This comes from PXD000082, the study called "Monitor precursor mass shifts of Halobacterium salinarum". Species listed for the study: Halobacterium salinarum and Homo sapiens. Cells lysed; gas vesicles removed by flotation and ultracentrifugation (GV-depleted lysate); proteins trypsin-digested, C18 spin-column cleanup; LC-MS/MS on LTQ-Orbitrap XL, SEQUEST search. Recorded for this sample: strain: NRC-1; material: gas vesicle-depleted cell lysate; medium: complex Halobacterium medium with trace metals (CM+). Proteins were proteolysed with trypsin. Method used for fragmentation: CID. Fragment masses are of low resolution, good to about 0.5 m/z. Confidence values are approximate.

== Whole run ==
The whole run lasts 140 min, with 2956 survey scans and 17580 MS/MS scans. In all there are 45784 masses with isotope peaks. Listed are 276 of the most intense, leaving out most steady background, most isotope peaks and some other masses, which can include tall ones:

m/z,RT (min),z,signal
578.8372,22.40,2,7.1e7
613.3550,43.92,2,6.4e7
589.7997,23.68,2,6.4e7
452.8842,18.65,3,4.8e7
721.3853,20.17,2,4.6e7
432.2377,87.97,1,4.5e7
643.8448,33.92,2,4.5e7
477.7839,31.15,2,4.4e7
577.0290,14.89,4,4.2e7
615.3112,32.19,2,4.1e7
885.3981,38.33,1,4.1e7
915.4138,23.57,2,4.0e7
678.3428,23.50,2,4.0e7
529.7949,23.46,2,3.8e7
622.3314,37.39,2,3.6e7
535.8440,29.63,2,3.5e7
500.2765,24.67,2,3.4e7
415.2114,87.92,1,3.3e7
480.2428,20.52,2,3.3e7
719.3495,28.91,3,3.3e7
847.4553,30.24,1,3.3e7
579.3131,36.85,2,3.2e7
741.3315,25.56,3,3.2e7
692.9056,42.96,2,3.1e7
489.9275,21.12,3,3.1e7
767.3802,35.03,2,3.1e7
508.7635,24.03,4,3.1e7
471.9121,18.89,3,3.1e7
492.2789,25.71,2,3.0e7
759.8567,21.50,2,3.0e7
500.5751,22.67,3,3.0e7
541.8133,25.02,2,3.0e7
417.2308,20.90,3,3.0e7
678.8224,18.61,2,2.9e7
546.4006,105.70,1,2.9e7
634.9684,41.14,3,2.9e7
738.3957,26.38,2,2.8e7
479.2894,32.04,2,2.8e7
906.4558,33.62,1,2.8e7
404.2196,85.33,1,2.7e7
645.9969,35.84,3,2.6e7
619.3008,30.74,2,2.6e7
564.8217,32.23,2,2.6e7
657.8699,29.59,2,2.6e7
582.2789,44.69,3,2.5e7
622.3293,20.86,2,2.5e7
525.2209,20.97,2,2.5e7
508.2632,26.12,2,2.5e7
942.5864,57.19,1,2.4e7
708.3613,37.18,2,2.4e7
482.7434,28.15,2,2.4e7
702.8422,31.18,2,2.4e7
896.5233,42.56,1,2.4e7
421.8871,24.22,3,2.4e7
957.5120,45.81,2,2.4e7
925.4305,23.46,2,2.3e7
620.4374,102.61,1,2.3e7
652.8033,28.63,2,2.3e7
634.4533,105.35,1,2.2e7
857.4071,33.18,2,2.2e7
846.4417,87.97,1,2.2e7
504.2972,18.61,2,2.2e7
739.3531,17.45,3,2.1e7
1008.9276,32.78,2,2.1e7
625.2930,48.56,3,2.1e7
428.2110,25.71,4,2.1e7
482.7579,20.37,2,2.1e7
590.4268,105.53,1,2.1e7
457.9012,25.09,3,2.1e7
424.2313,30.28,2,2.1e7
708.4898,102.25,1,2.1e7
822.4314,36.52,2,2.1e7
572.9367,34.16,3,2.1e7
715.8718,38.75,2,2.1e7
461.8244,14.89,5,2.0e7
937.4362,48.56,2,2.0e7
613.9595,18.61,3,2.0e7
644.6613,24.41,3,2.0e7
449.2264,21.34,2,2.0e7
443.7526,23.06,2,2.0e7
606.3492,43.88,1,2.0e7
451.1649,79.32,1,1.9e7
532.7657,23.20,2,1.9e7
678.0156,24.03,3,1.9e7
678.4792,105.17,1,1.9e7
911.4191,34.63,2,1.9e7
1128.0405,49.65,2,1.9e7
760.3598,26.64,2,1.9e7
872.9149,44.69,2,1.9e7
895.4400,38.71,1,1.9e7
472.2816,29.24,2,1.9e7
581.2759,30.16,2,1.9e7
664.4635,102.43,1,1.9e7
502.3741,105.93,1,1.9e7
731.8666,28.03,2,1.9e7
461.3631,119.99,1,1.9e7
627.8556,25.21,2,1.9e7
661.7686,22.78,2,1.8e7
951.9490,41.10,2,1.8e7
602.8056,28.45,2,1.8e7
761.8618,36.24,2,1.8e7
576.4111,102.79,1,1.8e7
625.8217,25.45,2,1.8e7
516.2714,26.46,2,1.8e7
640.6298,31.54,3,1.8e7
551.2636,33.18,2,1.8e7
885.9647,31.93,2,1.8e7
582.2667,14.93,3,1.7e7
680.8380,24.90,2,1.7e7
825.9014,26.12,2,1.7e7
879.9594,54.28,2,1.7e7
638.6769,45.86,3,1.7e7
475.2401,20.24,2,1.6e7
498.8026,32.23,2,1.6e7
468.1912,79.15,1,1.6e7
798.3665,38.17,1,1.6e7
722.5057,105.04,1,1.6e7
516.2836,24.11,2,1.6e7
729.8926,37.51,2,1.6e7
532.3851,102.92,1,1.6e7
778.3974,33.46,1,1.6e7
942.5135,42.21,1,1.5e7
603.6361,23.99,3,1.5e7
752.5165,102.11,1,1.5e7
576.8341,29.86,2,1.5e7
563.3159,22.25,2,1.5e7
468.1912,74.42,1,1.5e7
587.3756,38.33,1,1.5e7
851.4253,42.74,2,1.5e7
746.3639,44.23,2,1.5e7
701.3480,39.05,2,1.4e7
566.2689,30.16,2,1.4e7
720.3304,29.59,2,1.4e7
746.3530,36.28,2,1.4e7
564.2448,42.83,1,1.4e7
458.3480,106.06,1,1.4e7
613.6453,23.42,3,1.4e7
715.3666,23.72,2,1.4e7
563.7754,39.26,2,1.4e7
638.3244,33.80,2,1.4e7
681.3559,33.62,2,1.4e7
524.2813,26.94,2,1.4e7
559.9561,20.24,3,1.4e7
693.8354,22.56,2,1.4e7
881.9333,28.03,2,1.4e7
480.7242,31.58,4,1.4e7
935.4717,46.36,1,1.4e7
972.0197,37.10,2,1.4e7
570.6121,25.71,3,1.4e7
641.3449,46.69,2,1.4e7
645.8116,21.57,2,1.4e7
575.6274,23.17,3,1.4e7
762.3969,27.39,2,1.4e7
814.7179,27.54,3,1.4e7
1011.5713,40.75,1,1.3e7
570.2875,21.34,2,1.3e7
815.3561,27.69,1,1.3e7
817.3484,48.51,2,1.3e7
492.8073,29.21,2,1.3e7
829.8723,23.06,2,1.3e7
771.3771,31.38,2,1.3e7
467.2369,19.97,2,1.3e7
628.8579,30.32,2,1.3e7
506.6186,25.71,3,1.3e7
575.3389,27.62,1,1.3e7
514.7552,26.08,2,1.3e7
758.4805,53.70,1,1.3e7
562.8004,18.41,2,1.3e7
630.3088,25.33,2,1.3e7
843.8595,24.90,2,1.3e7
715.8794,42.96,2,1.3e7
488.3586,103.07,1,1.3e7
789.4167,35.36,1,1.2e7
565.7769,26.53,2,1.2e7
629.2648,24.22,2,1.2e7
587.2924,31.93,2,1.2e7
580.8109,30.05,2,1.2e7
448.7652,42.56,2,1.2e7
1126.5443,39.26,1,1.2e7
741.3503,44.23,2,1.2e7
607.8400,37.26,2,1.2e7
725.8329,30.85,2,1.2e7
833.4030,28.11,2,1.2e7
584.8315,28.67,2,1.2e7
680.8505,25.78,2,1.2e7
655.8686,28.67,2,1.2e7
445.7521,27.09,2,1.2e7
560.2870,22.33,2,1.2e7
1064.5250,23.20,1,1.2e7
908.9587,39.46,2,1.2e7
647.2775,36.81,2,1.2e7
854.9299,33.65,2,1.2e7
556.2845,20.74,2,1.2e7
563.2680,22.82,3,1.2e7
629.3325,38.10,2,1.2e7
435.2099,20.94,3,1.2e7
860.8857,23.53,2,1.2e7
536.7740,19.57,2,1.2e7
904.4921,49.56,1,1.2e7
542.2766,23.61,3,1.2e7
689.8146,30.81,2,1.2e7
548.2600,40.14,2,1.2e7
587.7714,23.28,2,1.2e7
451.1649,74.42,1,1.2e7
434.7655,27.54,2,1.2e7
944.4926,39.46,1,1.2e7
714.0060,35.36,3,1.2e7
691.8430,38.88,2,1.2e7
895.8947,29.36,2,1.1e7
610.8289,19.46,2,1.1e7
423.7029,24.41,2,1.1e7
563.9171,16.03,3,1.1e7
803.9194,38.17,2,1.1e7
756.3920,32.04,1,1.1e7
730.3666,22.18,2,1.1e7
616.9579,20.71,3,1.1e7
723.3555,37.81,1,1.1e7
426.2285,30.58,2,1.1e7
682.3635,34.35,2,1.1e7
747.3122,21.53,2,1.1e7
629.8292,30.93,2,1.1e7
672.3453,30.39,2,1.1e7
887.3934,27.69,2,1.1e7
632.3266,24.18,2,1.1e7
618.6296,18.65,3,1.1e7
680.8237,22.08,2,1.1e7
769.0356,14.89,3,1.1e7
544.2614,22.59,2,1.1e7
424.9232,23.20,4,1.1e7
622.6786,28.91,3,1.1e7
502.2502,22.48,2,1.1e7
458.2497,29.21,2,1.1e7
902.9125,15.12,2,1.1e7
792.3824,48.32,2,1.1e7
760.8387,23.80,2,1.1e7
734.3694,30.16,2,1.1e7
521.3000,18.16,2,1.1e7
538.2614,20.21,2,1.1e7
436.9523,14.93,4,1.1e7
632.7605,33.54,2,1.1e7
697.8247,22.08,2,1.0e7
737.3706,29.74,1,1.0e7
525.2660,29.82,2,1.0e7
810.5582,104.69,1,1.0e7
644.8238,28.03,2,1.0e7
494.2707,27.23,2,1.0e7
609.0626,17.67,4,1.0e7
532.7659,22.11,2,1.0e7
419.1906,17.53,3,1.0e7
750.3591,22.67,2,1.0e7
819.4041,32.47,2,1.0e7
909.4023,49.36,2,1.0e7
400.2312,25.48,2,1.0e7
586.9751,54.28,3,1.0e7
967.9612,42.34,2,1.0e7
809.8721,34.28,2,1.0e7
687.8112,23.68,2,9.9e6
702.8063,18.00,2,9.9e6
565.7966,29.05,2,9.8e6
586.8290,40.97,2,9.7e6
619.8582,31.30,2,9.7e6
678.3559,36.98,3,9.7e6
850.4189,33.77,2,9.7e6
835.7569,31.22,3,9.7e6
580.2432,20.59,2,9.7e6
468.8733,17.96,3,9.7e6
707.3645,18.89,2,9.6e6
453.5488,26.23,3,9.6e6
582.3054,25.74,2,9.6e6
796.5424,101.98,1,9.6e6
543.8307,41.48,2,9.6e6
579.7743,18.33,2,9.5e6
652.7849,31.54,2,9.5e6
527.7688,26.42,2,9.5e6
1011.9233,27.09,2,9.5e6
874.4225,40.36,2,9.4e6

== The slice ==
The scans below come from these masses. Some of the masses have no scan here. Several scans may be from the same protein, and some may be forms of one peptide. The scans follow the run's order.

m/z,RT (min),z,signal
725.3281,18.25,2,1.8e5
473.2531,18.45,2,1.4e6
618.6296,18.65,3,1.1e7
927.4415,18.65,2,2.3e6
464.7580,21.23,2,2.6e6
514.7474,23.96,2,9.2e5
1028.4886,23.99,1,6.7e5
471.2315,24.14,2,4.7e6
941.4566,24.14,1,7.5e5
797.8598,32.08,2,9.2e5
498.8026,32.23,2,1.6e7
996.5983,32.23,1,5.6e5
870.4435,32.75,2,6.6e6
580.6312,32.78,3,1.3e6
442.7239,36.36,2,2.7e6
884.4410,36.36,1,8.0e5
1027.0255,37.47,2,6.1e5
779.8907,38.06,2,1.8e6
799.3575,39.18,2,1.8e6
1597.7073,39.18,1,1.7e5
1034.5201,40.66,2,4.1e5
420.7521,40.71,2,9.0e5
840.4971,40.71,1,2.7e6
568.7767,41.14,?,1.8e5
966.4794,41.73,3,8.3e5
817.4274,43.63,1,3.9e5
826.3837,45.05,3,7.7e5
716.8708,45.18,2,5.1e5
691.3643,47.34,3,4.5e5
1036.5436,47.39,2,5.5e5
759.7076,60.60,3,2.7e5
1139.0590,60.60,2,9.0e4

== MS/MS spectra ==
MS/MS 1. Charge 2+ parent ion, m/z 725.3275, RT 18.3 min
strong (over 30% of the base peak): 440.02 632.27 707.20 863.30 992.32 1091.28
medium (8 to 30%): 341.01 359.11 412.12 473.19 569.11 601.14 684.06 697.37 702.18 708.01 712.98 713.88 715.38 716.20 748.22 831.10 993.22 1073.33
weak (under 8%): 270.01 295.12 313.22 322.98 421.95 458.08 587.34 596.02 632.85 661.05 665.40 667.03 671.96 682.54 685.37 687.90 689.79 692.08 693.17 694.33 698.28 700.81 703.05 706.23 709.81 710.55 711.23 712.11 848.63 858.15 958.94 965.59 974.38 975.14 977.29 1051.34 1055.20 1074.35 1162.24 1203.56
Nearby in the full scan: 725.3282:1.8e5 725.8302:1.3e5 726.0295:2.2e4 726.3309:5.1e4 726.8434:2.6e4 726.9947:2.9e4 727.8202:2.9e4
Fragment annotation: 992.32: y8 | 1091.28: y9 or b10 | 863.30: y7 | 440.02: b5-H2O | 632.27: y11^2 | 716.20: prec-H2O^2 | 473.19: y4 | 359.11: y3 or b4 | 341.01: b4-H2O | 1073.33: b10-H2O | 993.22: y8 iso1 | 569.11: b6-H2O | 748.22: y6 | 601.14: y5 | 702.18: b7 | 270.01: b3-H2O | 458.08: b5 | 977.29: b9 | 974.38: y8-H2O
Candidates:
- EGTAVEDFQNPDK - near certain
Source protein: UDP-glucose 6-dehydrogenase (ugd, Q9HSW5)

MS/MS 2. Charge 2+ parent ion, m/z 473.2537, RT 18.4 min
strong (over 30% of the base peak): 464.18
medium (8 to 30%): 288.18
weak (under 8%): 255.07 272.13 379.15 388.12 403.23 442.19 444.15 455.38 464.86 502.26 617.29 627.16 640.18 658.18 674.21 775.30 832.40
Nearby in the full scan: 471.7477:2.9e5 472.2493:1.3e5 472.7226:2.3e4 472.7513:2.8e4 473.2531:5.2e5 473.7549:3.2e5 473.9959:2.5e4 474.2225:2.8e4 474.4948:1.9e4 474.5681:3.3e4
Fragment annotation: 464.18: prec-H2O^2 | 288.18: y2 | 658.18: b7 | 379.15: y7-H2O^2 | 640.18: b7-H2O | 388.12: y7^2 | 674.21: y6 | 775.30: y7 | 255.07: b3-NH3 | 272.13: b3 | 403.23: y3 | 444.15: b5
Candidates:
- LGTGDVDLR - near certain
Source protein: DNA-directed RNA polymerase subunit Rpo1C (rpo1C, P0CX07)

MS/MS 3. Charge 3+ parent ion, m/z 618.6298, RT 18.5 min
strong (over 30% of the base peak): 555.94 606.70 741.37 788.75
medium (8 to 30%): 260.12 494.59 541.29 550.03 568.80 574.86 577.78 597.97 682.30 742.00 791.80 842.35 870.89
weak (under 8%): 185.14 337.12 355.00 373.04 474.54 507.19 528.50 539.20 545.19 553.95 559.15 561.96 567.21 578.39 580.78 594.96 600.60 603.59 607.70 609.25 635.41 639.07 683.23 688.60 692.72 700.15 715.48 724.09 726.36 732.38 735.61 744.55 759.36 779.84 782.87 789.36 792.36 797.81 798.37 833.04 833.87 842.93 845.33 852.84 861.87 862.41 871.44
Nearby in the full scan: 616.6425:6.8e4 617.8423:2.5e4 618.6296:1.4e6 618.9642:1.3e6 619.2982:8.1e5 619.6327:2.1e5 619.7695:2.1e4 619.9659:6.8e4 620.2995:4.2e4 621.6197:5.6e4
Fragment annotation: 741.37: y13^2 | 788.75: b15-H2O^2 | 577.78: y10^2 | 842.35: y15^2 | 541.29: y5-H2O | 791.80: y14^2 | 494.59: y13^3 | 870.89: y16^2 | 568.80: y10-H2O^2 | 682.30: b7-H2O | 574.86: b11-H2O^2 | 260.12: y2 | 797.81: b15^2 | 635.41: y11^2 | 759.36: y7 | 692.72: y12^2 | 683.23: b7-H2O iso1
Candidates:
- LGTTPDDEHEAEVAEIK - near certain
Source protein: A-type ATP synthase subunit A (atpA, Q9HNE3)

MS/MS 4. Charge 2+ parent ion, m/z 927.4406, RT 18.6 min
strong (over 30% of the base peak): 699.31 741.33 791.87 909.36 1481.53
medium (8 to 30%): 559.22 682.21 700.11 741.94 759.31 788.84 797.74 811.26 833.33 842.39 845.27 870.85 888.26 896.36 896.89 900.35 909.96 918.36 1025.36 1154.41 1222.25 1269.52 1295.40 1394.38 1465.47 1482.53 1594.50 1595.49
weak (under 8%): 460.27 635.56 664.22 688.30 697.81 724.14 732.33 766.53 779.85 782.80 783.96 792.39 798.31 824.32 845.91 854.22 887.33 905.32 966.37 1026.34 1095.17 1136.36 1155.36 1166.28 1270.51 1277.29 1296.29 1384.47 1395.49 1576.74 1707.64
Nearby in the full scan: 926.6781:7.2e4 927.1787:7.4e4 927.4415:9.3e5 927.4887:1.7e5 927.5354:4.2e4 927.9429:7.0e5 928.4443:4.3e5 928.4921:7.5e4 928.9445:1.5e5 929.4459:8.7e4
The same neutral mass as scan 3, in a different charge state and at about the same time. Recurring here: scan 3's b15^2, y7, y13^2, y14^2, y15^2 and y16^2.
Fragment annotation: 741.33: y13^2 | 1481.53: y13 | 791.87: y14^2 | 1594.50: b15 | 1154.41: y10 | 1482.53: y13 iso1 | 918.36: prec-H2O^2 | 1295.40: b12 | 842.39: y15^2 | 1025.36: y9 | 1269.52: y11 | 811.26: b8-H2O | 1394.38: b13 | 888.26: y8 | 833.33: y15-H2O^2 | 759.31: y7 | 870.85: y16^2 | 682.21: b7-H2O | 797.74: b15^2 | 559.22: y5 | 1465.47: b14 | 1595.49: b15 iso1 | 732.33: y13-H2O^2 | 688.30: y6 | 854.22: b16^2 | 1395.49: b13 iso1 | 1095.17: b10 | 1166.28: b11 | 966.37: b9 | 460.27: y4 | 1026.34: y9 iso1 | 1155.36: y10 iso1 | 1270.51: y11 iso1 | 1707.64: b16 | 1277.29: b12-H2O | 1296.29: b12 iso1 | 782.80: y14-H2O^2 | 1384.47: y12 | 1136.36: y10-H2O
Candidates:
- LGTTPDDEHEAEVAEIK - near certain
Source protein: A-type ATP synthase subunit A (atpA, Q9HNE3)

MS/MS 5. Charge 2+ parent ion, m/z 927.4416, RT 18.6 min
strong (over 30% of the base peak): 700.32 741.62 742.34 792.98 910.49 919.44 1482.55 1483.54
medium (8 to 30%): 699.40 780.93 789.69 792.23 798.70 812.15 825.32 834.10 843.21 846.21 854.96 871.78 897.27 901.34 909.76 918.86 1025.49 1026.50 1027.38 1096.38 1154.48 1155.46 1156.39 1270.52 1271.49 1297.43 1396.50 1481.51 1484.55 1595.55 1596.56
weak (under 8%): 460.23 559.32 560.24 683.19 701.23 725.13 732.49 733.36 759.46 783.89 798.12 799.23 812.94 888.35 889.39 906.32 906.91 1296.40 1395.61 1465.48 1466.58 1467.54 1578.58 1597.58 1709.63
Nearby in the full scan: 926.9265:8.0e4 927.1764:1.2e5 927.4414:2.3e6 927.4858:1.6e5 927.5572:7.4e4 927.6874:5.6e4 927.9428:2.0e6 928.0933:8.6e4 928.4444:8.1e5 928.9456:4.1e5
Same neutral mass as scan 3, at another charge and at about the same time. The peaks in common include scan 3's y7, y13^2 and y14^2.
Fragment annotation: 742.34: y7-NH3 | 741.62: y13^2 | 700.32: b7 | 792.23: y14^2 | 1154.48: y10 | 1025.49: y9 | 1481.51: y13 | 559.32: y5 | 1466.58: b14 iso1 | 460.23: y4 | 888.35: y8 | 1465.48: b14 | 701.23: b7 iso1 | 759.46: y7 | 732.49: y13-H2O^2
Candidates:
- LGTTPDDEHEAEVAEIK - near certain
Source protein: A-type ATP synthase subunit A (atpA, Q9HNE3)

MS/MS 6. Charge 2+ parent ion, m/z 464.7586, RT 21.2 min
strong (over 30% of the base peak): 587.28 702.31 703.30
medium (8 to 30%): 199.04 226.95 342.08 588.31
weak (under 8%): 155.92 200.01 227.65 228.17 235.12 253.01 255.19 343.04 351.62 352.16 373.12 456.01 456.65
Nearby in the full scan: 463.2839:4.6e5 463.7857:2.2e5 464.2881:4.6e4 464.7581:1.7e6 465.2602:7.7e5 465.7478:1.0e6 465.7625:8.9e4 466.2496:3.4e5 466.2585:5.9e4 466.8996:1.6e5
Fragment annotation: 702.31: y6 | 587.28: y5 | 226.95: b2 | 199.04: a2 | 342.08: b3 | 351.62: y6^2 | 456.01: prec-H2O^2
Candidates:
- LIDPDSIR - toss-up
Source protein: DNA polymerase sliding clamp (pcn, Q9HN45), if the peptide is right

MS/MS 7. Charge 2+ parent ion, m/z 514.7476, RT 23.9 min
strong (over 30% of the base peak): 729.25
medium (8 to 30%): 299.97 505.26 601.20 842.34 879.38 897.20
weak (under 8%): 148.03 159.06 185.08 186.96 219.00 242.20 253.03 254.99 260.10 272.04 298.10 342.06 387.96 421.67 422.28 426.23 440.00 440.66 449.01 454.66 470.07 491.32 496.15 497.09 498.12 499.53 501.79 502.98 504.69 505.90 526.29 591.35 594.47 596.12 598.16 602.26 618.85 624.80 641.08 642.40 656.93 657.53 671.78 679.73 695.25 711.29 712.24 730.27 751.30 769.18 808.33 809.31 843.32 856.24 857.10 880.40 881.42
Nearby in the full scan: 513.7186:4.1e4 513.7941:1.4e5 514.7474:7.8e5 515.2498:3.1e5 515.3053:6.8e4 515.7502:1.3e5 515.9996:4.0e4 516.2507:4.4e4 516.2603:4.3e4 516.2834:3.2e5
Fragment annotation: 729.25: y6 | 879.38: b8-H2O | 299.97: b3 | 897.20: b8 | 842.34: y7 | 505.26: prec-H2O^2 | 769.18: b7 | 880.40: b8-H2O iso1 | 712.24: y6-NH3 | 843.32: y7 iso1 | 186.96: b2 | 711.29: y6-H2O | 387.96: y3 | 730.27: y6 iso1 | 260.10: y2 | 641.08: b6 | 498.12: a5 | 159.06: a2 | 272.04: a3
Candidates:
- DALPEDQQL - near certain
Source protein: A-type ATP synthase subunit A (atpA, Q9HNE3)

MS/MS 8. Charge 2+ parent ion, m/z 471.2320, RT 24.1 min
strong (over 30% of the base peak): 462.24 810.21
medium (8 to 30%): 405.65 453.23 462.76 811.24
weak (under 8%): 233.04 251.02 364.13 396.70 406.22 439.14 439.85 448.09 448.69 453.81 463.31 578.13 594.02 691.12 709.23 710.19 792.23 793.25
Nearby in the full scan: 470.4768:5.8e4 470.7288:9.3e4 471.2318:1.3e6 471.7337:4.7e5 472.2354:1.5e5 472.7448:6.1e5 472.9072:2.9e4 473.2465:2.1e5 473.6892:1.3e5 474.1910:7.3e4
Fragment annotation: 462.24: prec-H2O^2 | 810.21: b7 | 811.24: b7 iso1 | 405.65: b7^2 or y7-H2O^2 | 709.23: b6 | 792.23: b7-H2O | 710.19: b6 iso1 | 364.13: b3 | 251.02: b2
Candidates:
- IHLDDDTL - near certain
Source protein: DNA polymerase sliding clamp (pcn, Q9HN45)

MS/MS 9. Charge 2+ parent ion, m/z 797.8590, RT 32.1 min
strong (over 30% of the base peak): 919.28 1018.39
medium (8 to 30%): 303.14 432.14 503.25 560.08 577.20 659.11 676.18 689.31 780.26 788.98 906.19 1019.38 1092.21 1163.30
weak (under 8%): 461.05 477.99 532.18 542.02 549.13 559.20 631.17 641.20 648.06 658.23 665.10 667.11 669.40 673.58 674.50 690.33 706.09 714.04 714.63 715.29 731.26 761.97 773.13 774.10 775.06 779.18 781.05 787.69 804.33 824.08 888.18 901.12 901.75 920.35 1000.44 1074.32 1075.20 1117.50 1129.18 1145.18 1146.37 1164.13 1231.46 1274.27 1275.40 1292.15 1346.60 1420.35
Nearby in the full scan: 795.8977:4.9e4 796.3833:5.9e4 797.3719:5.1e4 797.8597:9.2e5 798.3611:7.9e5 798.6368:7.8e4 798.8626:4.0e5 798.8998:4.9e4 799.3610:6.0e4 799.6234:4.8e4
Fragment annotation: 1018.39: y8 | 919.28: y7 | 577.20: b5 | 503.25: y4 | 560.08: b5-NH3 | 689.31: y5 | 432.14: y3 | 659.11: b6-NH3 | 303.14: y2 | 676.18: b6 | 1019.38: y8 iso1 | 788.98: prec-H2O^2 | 1163.30: b10 | 1092.21: b9 | 906.19: b8 | 1117.50: y9 | 1231.46: y10 | 920.35: y7 iso1 | 658.23: b6-H2O | 549.13: a5 | 1346.60: y11 | 1420.35: b12 | 774.10: b7-NH3 | 1000.44: y8-H2O | 888.18: b8-H2O | 1074.32: b9-H2O | 804.33: y6 | 477.99: b4 | 773.13: b7-H2O | 461.05: b4-NH3 | 1275.40: b11-NH3 | 1164.13: b10 iso1 | 690.33: y5 iso1
Candidates:
- FTDNVVDDWAEQR - near certain
Source protein: A-type ATP synthase subunit A (atpA, Q9HNE3)

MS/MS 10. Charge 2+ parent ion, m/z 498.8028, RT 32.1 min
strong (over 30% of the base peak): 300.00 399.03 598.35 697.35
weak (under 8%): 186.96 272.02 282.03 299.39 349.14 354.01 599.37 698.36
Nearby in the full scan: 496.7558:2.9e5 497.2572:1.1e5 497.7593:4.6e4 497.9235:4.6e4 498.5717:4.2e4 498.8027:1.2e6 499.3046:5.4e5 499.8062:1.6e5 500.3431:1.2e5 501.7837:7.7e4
Fragment annotation: 598.35: y5 | 697.35: y6 | 399.03: b3 | 300.00: b2 | 599.37: y5 iso1 | 349.14: y6^2 | 698.36: y6 iso1 | 282.03: b2-H2O
Candidates:
- IWVPIVNR - very likely
Source protein: Translation initiation factor 5A (eif5a, Q9HP78)

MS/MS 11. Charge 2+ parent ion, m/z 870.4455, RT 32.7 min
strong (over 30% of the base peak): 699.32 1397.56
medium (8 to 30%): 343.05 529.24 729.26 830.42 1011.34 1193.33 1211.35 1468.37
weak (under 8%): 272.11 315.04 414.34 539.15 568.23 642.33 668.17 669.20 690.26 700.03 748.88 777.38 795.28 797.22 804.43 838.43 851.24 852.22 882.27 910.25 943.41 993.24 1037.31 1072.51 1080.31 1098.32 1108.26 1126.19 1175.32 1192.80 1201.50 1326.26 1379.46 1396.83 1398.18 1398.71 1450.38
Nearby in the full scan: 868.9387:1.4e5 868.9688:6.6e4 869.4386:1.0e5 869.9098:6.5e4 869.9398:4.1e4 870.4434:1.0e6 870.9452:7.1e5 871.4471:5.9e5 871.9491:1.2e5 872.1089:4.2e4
Fragment annotation: 1397.56: y13 | 699.32: y13^2 | 529.24: y5 | 343.05: b4 or y3 | 1468.37: b15 | 830.42: y8 | 729.26: y7 | 1211.35: b12 | 1193.33: b12-H2O | 1011.34: b10 | 910.25: b9 | 272.11: y2 | 642.33: y6 | 1098.32: b11 | 1072.51: y10 | 414.34: y4 | 1201.50: y11 | 943.41: y9 | 797.22: b8 | 315.04: a4 | 748.88: y14^2 | 777.38: y15^2
Candidates:
- DAGVPVEEITSIDAAPR - near certain
Source protein: A-type ATP synthase subunit A (atpA, Q9HNE3)

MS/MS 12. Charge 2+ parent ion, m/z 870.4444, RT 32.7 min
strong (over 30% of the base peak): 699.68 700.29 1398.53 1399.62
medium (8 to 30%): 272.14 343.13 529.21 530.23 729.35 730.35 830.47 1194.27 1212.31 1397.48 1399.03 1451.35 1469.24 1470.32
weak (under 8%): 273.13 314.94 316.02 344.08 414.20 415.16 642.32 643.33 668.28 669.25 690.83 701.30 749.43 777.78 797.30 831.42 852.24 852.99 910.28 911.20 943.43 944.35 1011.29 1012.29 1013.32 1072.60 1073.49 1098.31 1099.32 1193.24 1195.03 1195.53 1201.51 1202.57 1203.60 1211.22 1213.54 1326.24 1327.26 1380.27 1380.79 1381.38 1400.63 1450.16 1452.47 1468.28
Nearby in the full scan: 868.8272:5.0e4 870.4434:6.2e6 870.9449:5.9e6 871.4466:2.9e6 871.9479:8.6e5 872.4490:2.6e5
Same precursor as scan 11 and at about the same time. The peaks in common include that scan's y5, y6, y7, y8, y9, y10, y11 and y13^2.
Fragment annotation: 699.68: y13^2 | 529.21: y5 | 343.13: b4 or y3 | 830.47: y8 | 272.14: y2 | 729.35: y7 | 414.20: y4 | 642.32: y6 | 910.28: b9 | 943.43: y9 | 1072.60: y10 | 1201.51: y11 | 797.30: b8 | 668.28: b7
Candidates:
- DAGVPVEEITSIDAAPR - near certain
Source protein: A-type ATP synthase subunit A (atpA, Q9HNE3)

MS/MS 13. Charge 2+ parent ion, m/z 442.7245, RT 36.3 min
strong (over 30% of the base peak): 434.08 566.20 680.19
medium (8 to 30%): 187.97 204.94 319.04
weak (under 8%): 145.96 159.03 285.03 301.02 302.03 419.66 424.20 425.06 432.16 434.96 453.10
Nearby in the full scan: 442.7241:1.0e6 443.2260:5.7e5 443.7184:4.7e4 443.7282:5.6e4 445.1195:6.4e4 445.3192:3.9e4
Fragment annotation: 434.08: prec-H2O^2 | 680.19: b6 | 566.20: b5 | 204.94: y1 | 319.04: y2 | 187.97: y1-NH3 | 425.06: a4 | 453.10: b4 | 302.03: y2-NH3 | 159.03: immonium W | 432.16: y3 | 285.03: b2 | 301.02: y2-H2O
Candidates:
- HFPAINW - near certain
Source protein: A-type ATP synthase subunit A (atpA, Q9HNE3)

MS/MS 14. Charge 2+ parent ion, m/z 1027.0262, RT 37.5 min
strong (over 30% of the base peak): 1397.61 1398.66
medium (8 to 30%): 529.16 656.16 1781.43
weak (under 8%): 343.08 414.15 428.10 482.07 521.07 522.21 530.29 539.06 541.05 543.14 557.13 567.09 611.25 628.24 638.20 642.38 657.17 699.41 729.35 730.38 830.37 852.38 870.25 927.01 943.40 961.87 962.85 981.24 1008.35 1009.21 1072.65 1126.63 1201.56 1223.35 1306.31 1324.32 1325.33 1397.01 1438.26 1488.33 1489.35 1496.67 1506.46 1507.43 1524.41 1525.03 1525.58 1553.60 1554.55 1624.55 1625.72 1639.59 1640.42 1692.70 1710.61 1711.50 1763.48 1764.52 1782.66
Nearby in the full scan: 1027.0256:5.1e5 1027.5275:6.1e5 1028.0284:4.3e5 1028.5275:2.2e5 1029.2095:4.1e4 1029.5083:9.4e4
Compared with scan 11, the neutral mass is about 313.16 Da heavier. Recurring here: scan 11's y4, y5, y6, y7, y8, y11 and y13. Shifted by that mass: scan 11's b9 to 1223.35 (b12 here), b10 to 1324.32 (b13 here), b15 to 1781.43 (b18 here).
Fragment annotation: 1397.61: y13 | 1398.66: y13 iso1 | 656.16: b7 | 529.16: y5 | 1781.43: b18 | 638.20: b7-H2O | 830.37: y8 | 1553.60: y15 | 729.35: y7 | 1710.61: b17 | 1201.56: y11 | 539.06: b6-H2O | 1506.46: b15-H2O | 642.38: y6 | 1324.32: b13 | 343.08: y3 | 414.15: y4 | 1711.50: b17 iso1 | 1639.59: b16 | 927.01: y18^2 | 1507.43: b15-H2O iso1 | 1223.35: b12 | 1554.55: y15 iso1 | 657.17: b7 iso1 | 1325.33: b13 iso1 | 1640.42: b16 iso1 | 530.29: y5 iso1 | 730.38: y7 iso1
Candidates:
- EALDAGVPVEEITSIDAAPR - near certain
Source protein: A-type ATP synthase subunit A (atpA, Q9HNE3)

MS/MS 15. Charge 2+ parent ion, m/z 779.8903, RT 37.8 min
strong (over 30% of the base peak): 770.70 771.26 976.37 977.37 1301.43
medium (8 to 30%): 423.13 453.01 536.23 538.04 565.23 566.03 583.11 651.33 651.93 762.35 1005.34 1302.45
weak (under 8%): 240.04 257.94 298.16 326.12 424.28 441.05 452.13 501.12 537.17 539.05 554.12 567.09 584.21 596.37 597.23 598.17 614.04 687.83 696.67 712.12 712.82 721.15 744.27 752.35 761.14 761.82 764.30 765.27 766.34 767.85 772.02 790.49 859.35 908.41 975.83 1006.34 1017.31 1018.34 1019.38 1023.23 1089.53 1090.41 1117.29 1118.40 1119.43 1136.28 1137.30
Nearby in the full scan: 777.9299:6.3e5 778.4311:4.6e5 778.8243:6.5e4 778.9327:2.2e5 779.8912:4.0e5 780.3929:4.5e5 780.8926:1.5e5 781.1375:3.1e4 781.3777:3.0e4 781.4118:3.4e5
Fragment annotation: 976.37: y9 | 770.70: prec-H2O^2 | 977.37: y9 iso1 | 1301.43: y12 | 651.33: y6 or y12^2 | 1302.45: y12 iso1 | 566.03: b5-NH3 | 583.11: b5 | 423.13: y4 | 536.23: y5 | 453.01: b4-NH3 | 565.23: b5-H2O | 1005.34: b9-H2O | 1089.53: y10 | 764.30: y7 | 452.13: b4-H2O | 1136.28: b10 | 1118.40: b10-H2O | 257.94: b2 | 1090.41: y10 iso1 | 1023.23: b9 | 537.17: y5 iso1 | 326.12: y3 | 908.41: b8 | 1137.30: b10 iso1 | 765.27: y7 iso1 | 424.28: y4 iso1 | 567.09: b5-NH3 iso1 | 584.21: b5 iso1 | 240.04: b2-H2O
Candidates:
- QEPDIPDLDLPAHV - near certain
Source protein: DNA polymerase sliding clamp (pcn, Q9HN45)

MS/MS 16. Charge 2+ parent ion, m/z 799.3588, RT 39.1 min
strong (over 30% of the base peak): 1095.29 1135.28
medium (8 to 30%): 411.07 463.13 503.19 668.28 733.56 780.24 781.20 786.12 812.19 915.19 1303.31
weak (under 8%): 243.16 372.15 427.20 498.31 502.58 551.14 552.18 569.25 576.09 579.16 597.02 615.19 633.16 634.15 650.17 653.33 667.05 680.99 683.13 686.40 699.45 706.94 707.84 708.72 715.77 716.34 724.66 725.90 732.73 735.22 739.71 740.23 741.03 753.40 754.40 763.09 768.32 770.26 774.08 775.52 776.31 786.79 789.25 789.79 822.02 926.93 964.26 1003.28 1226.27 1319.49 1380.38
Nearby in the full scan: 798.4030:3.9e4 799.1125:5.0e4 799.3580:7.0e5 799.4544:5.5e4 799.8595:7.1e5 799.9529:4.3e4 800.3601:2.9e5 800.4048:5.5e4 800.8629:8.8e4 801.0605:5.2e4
Fragment annotation: 1095.29: y10 | 1135.28: b10 | 786.12: b7 | 503.19: b4 | 463.13: y4 | 812.19: y7 | 1303.31: b12 | 915.19: b8 | 683.13: y6 | 1226.27: y11
Candidates:
- LEEMPGEEGYPAYL - near certain
Source protein: A-type ATP synthase subunit A (atpA, Q9HNE3)

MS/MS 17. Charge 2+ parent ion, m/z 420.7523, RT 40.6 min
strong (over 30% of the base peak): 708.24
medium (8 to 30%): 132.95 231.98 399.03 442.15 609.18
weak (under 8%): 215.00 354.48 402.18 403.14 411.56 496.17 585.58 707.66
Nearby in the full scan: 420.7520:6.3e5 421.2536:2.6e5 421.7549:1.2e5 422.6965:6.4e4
Fragment annotation: 708.24: b6 | 609.18: b5 | 132.95: y1 | 399.03: b3 | 231.98: y2 | 442.15: y4 | 215.00: y2-NH3 | 496.17: b4
Candidates:
- IWVPIVN - near certain
Source protein: Translation initiation factor 5A (eif5a, Q9HP78)

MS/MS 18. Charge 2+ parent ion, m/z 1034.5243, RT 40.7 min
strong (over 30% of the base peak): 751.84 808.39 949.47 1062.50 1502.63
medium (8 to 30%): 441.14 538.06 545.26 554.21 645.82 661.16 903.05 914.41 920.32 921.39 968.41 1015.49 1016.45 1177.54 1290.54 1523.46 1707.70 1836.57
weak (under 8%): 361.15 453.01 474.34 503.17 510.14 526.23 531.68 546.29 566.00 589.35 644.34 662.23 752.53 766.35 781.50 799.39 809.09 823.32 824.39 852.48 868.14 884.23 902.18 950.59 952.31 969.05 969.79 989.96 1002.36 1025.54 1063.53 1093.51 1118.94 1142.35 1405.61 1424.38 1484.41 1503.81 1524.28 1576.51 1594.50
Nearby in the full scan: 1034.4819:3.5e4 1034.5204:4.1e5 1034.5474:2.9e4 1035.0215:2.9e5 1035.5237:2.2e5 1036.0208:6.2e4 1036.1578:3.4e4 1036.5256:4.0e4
Fragment annotation: 808.39: y15^2 | 949.47: y9 | 751.84: y14^2 | 1502.63: y14 | 1062.50: y10 | 914.41: y17^2 | 1290.54: y12 | 645.82: y12^2 | 1177.54: y11 | 545.26: y5 | 1523.46: b14 | 1836.57: b17 | 538.06: a5 | 1707.70: b16 | 644.34: y6 | 1424.38: b13 | 566.00: b5 | 781.50: y7 | 1503.81: y14 iso1 | 546.29: y5 iso1 | 361.15: y3 | 1405.61: y13 | 1063.53: y10 iso1 | 453.01: b4 | 474.34: y4 | 1594.50: b15 | 852.48: y8 | 950.59: y9 iso1 | 531.68: y10^2 | 589.35: y11^2 | 1524.28: b14 iso1 | 1576.51: b15-H2O | 1025.54: prec-H2O^2
Candidates:
- [-17.0265]-QEPDIPDLDLPAHVAIEGR - near certain
Source protein: DNA polymerase sliding clamp (pcn, Q9HN45)

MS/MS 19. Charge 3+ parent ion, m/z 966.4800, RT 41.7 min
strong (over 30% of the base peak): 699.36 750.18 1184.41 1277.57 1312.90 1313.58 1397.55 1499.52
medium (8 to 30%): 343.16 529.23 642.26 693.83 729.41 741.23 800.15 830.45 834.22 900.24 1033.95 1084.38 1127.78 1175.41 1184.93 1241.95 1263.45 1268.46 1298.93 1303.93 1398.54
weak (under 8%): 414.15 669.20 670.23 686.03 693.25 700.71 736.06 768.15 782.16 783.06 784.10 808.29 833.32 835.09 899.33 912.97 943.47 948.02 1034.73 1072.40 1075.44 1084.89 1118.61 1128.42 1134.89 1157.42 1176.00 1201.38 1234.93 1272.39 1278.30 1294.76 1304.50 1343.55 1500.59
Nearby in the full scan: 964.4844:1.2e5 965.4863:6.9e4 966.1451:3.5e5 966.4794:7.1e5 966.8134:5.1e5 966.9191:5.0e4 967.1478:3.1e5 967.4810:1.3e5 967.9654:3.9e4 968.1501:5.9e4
Fragment annotation: 1312.90: b25^2 | 1277.57: b24^2 | 1397.55: y13 | 1184.41: b22^2 | 699.36: y13^2 | 750.18: b14^2 | 1499.52: b14 | 529.23: y5 | 1084.38: b20^2 | 1303.93: b25-H2O^2 | 729.41: y7 | 1175.41: b22-H2O^2 | 1127.78: b21^2 | 1033.95: b19^2 | 830.45: y8 | 1241.95: b23^2 | 642.26: y6 | 741.23: b14-H2O^2 | 1398.54: y13 iso1 | 1268.46: b24-H2O^2 | 343.16: y3 | 1500.59: b14 iso1 | 700.71: b13^2 | 1072.40: y10 | 1157.42: b10 | 1343.55: b12 | 912.97: b17^2 | 1201.38: y11 | 1075.44: b20-H2O^2 | 414.15: y4 | 943.47: y9 | 1272.39: b11
Candidates:
- TLHEESFEALDAGVPVEEITSIDAAPR with an M+1 precursor - near certain
Source protein: A-type ATP synthase subunit A (atpA, Q9HNE3)

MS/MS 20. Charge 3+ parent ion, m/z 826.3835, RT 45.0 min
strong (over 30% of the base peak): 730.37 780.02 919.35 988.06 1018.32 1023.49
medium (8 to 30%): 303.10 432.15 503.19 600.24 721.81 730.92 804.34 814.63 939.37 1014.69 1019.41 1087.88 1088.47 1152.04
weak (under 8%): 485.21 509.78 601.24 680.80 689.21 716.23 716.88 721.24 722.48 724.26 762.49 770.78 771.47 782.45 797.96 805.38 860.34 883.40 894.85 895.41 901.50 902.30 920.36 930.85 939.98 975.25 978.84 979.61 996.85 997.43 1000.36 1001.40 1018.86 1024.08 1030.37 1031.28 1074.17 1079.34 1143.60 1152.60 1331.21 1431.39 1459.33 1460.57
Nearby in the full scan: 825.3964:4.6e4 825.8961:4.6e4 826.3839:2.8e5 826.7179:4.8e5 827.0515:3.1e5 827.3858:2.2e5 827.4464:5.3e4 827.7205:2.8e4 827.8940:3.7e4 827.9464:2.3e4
Compared with scan 9, this peptide measures about 882.43 Da heavier. Shared peaks include that scan's y2, y3, y4, y5, y6, y7 and y8.
Fragment annotation: 730.37: b12^2 | 1018.32: y8 | 780.02: b13^2 | 1023.49: b17^2 | 988.06: b16^2 | 919.35: y7 | 939.37: y15^2 | 1152.04: b19^2 | 503.19: y4 | 432.15: y3 | 600.24: b5 | 1087.88: b18^2 | 804.34: y6 | 303.10: y2 | 1014.69: b17-H2O^2 | 920.36: y7 iso1 | 724.26: y12^2 | 689.21: y5 | 894.85: b15^2 | 680.80: b11^2 | 883.40: b7 | 1030.37: b8 | 721.24: b12-H2O^2 | 797.96: y13^2 | 509.78: y8^2 | 978.84: b16-H2O^2 | 902.30: y7-NH3 | 770.78: b13-H2O^2 | 1000.36: y8-H2O | 805.38: y6 iso1 | 601.24: b5 iso1 | 1031.28: b8 iso1 | 996.85: y16^2
Candidates:
- KDQLDPWFTDNVVDDWAEQR - near certain
Source protein: A-type ATP synthase subunit A (atpA, Q9HNE3)

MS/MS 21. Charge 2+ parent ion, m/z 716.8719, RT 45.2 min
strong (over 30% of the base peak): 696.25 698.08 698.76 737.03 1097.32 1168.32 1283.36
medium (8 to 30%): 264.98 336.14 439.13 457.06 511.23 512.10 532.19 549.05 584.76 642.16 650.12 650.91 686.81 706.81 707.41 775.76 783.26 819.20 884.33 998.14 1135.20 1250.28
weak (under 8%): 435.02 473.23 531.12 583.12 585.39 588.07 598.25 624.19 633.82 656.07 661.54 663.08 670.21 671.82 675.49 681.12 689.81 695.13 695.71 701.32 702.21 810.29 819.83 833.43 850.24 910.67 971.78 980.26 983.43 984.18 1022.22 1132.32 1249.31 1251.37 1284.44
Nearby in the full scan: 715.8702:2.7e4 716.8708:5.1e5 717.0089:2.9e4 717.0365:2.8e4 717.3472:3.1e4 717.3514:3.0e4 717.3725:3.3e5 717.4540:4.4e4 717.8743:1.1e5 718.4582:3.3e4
Fragment annotation: 1168.32: b12 | 1097.32: b11 | 696.25: b7 | 1283.36: b13 | 737.03: y7 | 1135.20: y11 | 264.98: y2 | 549.05: y5 | 998.14: b10 | 707.41: prec-H2O^2 | 884.33: b9 | 650.12: y6 | 783.26: b8 | 336.14: y3 | 583.12: b6 | 980.26: b10-H2O | 850.24: y8 | 1022.22: y10 | 435.02: y4 | 531.12: y5-H2O | 1284.44: b13 iso1
Candidates:
- ILALGDISTNVADM - near certain
Source protein: DNA-directed RNA polymerase subunit Rpo1C (rpo1C, P0CX07)

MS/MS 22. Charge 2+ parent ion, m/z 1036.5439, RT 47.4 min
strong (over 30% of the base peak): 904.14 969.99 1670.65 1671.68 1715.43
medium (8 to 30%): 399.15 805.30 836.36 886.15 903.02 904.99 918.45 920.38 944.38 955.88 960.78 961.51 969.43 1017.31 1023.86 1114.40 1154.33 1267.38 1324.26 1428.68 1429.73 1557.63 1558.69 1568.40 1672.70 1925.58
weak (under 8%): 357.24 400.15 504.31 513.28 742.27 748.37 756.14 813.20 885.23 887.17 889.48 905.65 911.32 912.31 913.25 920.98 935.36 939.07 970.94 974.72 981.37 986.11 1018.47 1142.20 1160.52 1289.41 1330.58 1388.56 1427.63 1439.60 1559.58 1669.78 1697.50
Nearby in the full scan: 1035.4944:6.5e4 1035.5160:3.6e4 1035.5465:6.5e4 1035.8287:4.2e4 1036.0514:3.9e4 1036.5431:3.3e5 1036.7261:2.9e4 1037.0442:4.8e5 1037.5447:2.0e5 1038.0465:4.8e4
Fragment annotation: 1715.43: b16 | 944.38: y17^2 | 1568.40: b15 | 1267.38: b12 | 805.30: y7 | 1324.26: b13 | 1154.33: b11 | 918.45: y8 | 1925.58: b18 | 836.36: y15-H2O^2 | 1160.52: y10 | 935.36: y17-H2O^2 | 912.31: b9 | 1388.56: y12 | 1697.50: b16-H2O | 1289.41: y11 | 1142.20: y10-H2O | 1439.60: b14
Candidates:
- AIPTTAEVELELGDEFPIK - near certain
Source protein: DNA polymerase sliding clamp (pcn, Q9HN45)

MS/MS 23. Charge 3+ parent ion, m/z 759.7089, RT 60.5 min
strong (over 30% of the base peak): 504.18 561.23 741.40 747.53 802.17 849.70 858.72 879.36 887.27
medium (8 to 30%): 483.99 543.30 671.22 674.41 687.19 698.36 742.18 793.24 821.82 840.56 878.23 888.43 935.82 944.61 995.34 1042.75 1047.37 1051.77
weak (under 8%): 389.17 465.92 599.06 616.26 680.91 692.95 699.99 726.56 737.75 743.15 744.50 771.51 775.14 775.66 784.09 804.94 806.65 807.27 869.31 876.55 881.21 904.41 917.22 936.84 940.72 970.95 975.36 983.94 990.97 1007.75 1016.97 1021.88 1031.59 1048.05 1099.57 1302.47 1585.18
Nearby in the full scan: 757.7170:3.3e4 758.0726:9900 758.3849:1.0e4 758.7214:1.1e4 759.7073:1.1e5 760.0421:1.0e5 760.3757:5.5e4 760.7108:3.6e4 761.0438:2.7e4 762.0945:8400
Fragment annotation: 849.70: b17-H2O^2 | 561.23: y5 | 887.27: b18^2 | 858.72: b17^2 | 504.18: y4 | 802.17: b16^2 | 995.34: b20^2 | 793.24: b16-H2O^2 | 483.99: b5-H2O | 1051.77: b21^2 | 935.82: b19-H2O^2 or y18-H2O^2 | 674.41: y6 | 543.30: y5-H2O | 687.19: b14^2 | 878.23: b18-H2O^2 | 944.61: b19^2 or y18^2 | 821.82: y16-H2O^2 | 671.22: y13-H2O^2 | 904.41: y8 | 1099.57: y11-H2O | 771.51: y15-H2O^2 | 975.36: y9 | 616.26: b12^2 | 1016.97: y20^2 | 1302.47: b13 | 1031.59: b10
Candidates:
- EDGSIDTSIIEAAAETLGDTLR - near certain
Source protein: UDP-glucose 6-dehydrogenase (ugd, Q9HSW5)

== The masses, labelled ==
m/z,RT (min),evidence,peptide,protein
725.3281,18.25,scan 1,EGTAVEDFQNPDK,ugd
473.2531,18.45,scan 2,LGTGDVDLR,rpo1C
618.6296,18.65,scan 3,LGTTPDDEHEAEVAEIK,atpA
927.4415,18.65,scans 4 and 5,LGTTPDDEHEAEVAEIK,atpA
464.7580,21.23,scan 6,LIDPDSIR (uncertain),"pcn, if the peptide is right"
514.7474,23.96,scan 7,DALPEDQQL,atpA
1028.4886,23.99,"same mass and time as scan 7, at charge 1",DALPEDQQL,atpA
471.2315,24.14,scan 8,IHLDDDTL,pcn
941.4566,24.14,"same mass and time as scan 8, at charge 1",IHLDDDTL,pcn
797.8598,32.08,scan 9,FTDNVVDDWAEQR,atpA
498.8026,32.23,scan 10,IWVPIVNR,eif5a
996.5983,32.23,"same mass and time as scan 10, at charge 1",IWVPIVNR,eif5a
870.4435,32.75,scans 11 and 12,DAGVPVEEITSIDAAPR,atpA
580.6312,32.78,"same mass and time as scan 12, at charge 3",DAGVPVEEITSIDAAPR,atpA
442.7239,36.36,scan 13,HFPAINW,atpA
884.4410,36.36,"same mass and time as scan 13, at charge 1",HFPAINW,atpA
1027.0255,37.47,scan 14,EALDAGVPVEEITSIDAAPR,atpA
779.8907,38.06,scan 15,QEPDIPDLDLPAHV,pcn
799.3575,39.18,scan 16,LEEMPGEEGYPAYL,atpA
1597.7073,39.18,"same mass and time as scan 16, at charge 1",LEEMPGEEGYPAYL,atpA
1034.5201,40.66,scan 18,[-17.0265]-QEPDIPDLDLPAHVAIEGR,pcn
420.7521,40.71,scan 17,IWVPIVN,eif5a
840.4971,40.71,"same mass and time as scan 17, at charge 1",IWVPIVN,eif5a
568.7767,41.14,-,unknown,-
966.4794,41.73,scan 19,TLHEESFEALDAGVPVEEITSIDAAPR with an M+1 precursor,atpA
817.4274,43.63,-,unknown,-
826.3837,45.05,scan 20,KDQLDPWFTDNVVDDWAEQR,atpA
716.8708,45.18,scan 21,ILALGDISTNVADM,rpo1C
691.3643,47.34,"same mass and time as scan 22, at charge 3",AIPTTAEVELELGDEFPIK,pcn
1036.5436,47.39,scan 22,AIPTTAEVELELGDEFPIK,pcn
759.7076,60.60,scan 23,EDGSIDTSIIEAAAETLGDTLR,ugd
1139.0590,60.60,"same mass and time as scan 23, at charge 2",EDGSIDTSIIEAAAETLGDTLR,ugd

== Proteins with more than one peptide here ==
- Scans 1 and 23: 2 peptides of UDP-glucose 6-dehydrogenase (ugd, Q9HSW5). These scans cover residues 88-109 and 159-171 of its 430 residues.
- Scans 2 and 21: 2 peptides of DNA-directed RNA polymerase subunit Rpo1C (rpo1C, P0CX07). These scans cover residues 142-155 and 381-389 of its 397 residues.
- Scans 3, 4, 5, 7, 9, 11, 12, 13, 14, 16, 19 and 20: 9 peptides of A-type ATP synthase subunit A (atpA, Q9HNE3). These scans cover residues 348-361, 425-431, 439-458, 481-489, 528-554 and 558-574 of its 585 residues.
- Scans 8, 15, 18 and 22: 4 peptides of DNA polymerase sliding clamp (pcn, Q9HN45). These scans cover residues 27-34, 118-136 and 206-224 of its 247 residues. Scan 6 may belong here too.
- Scans 10 and 17: 2 peptides of Translation initiation factor 5A (eif5a, Q9HP78). These scans cover residues 65-72 of its 127 residues.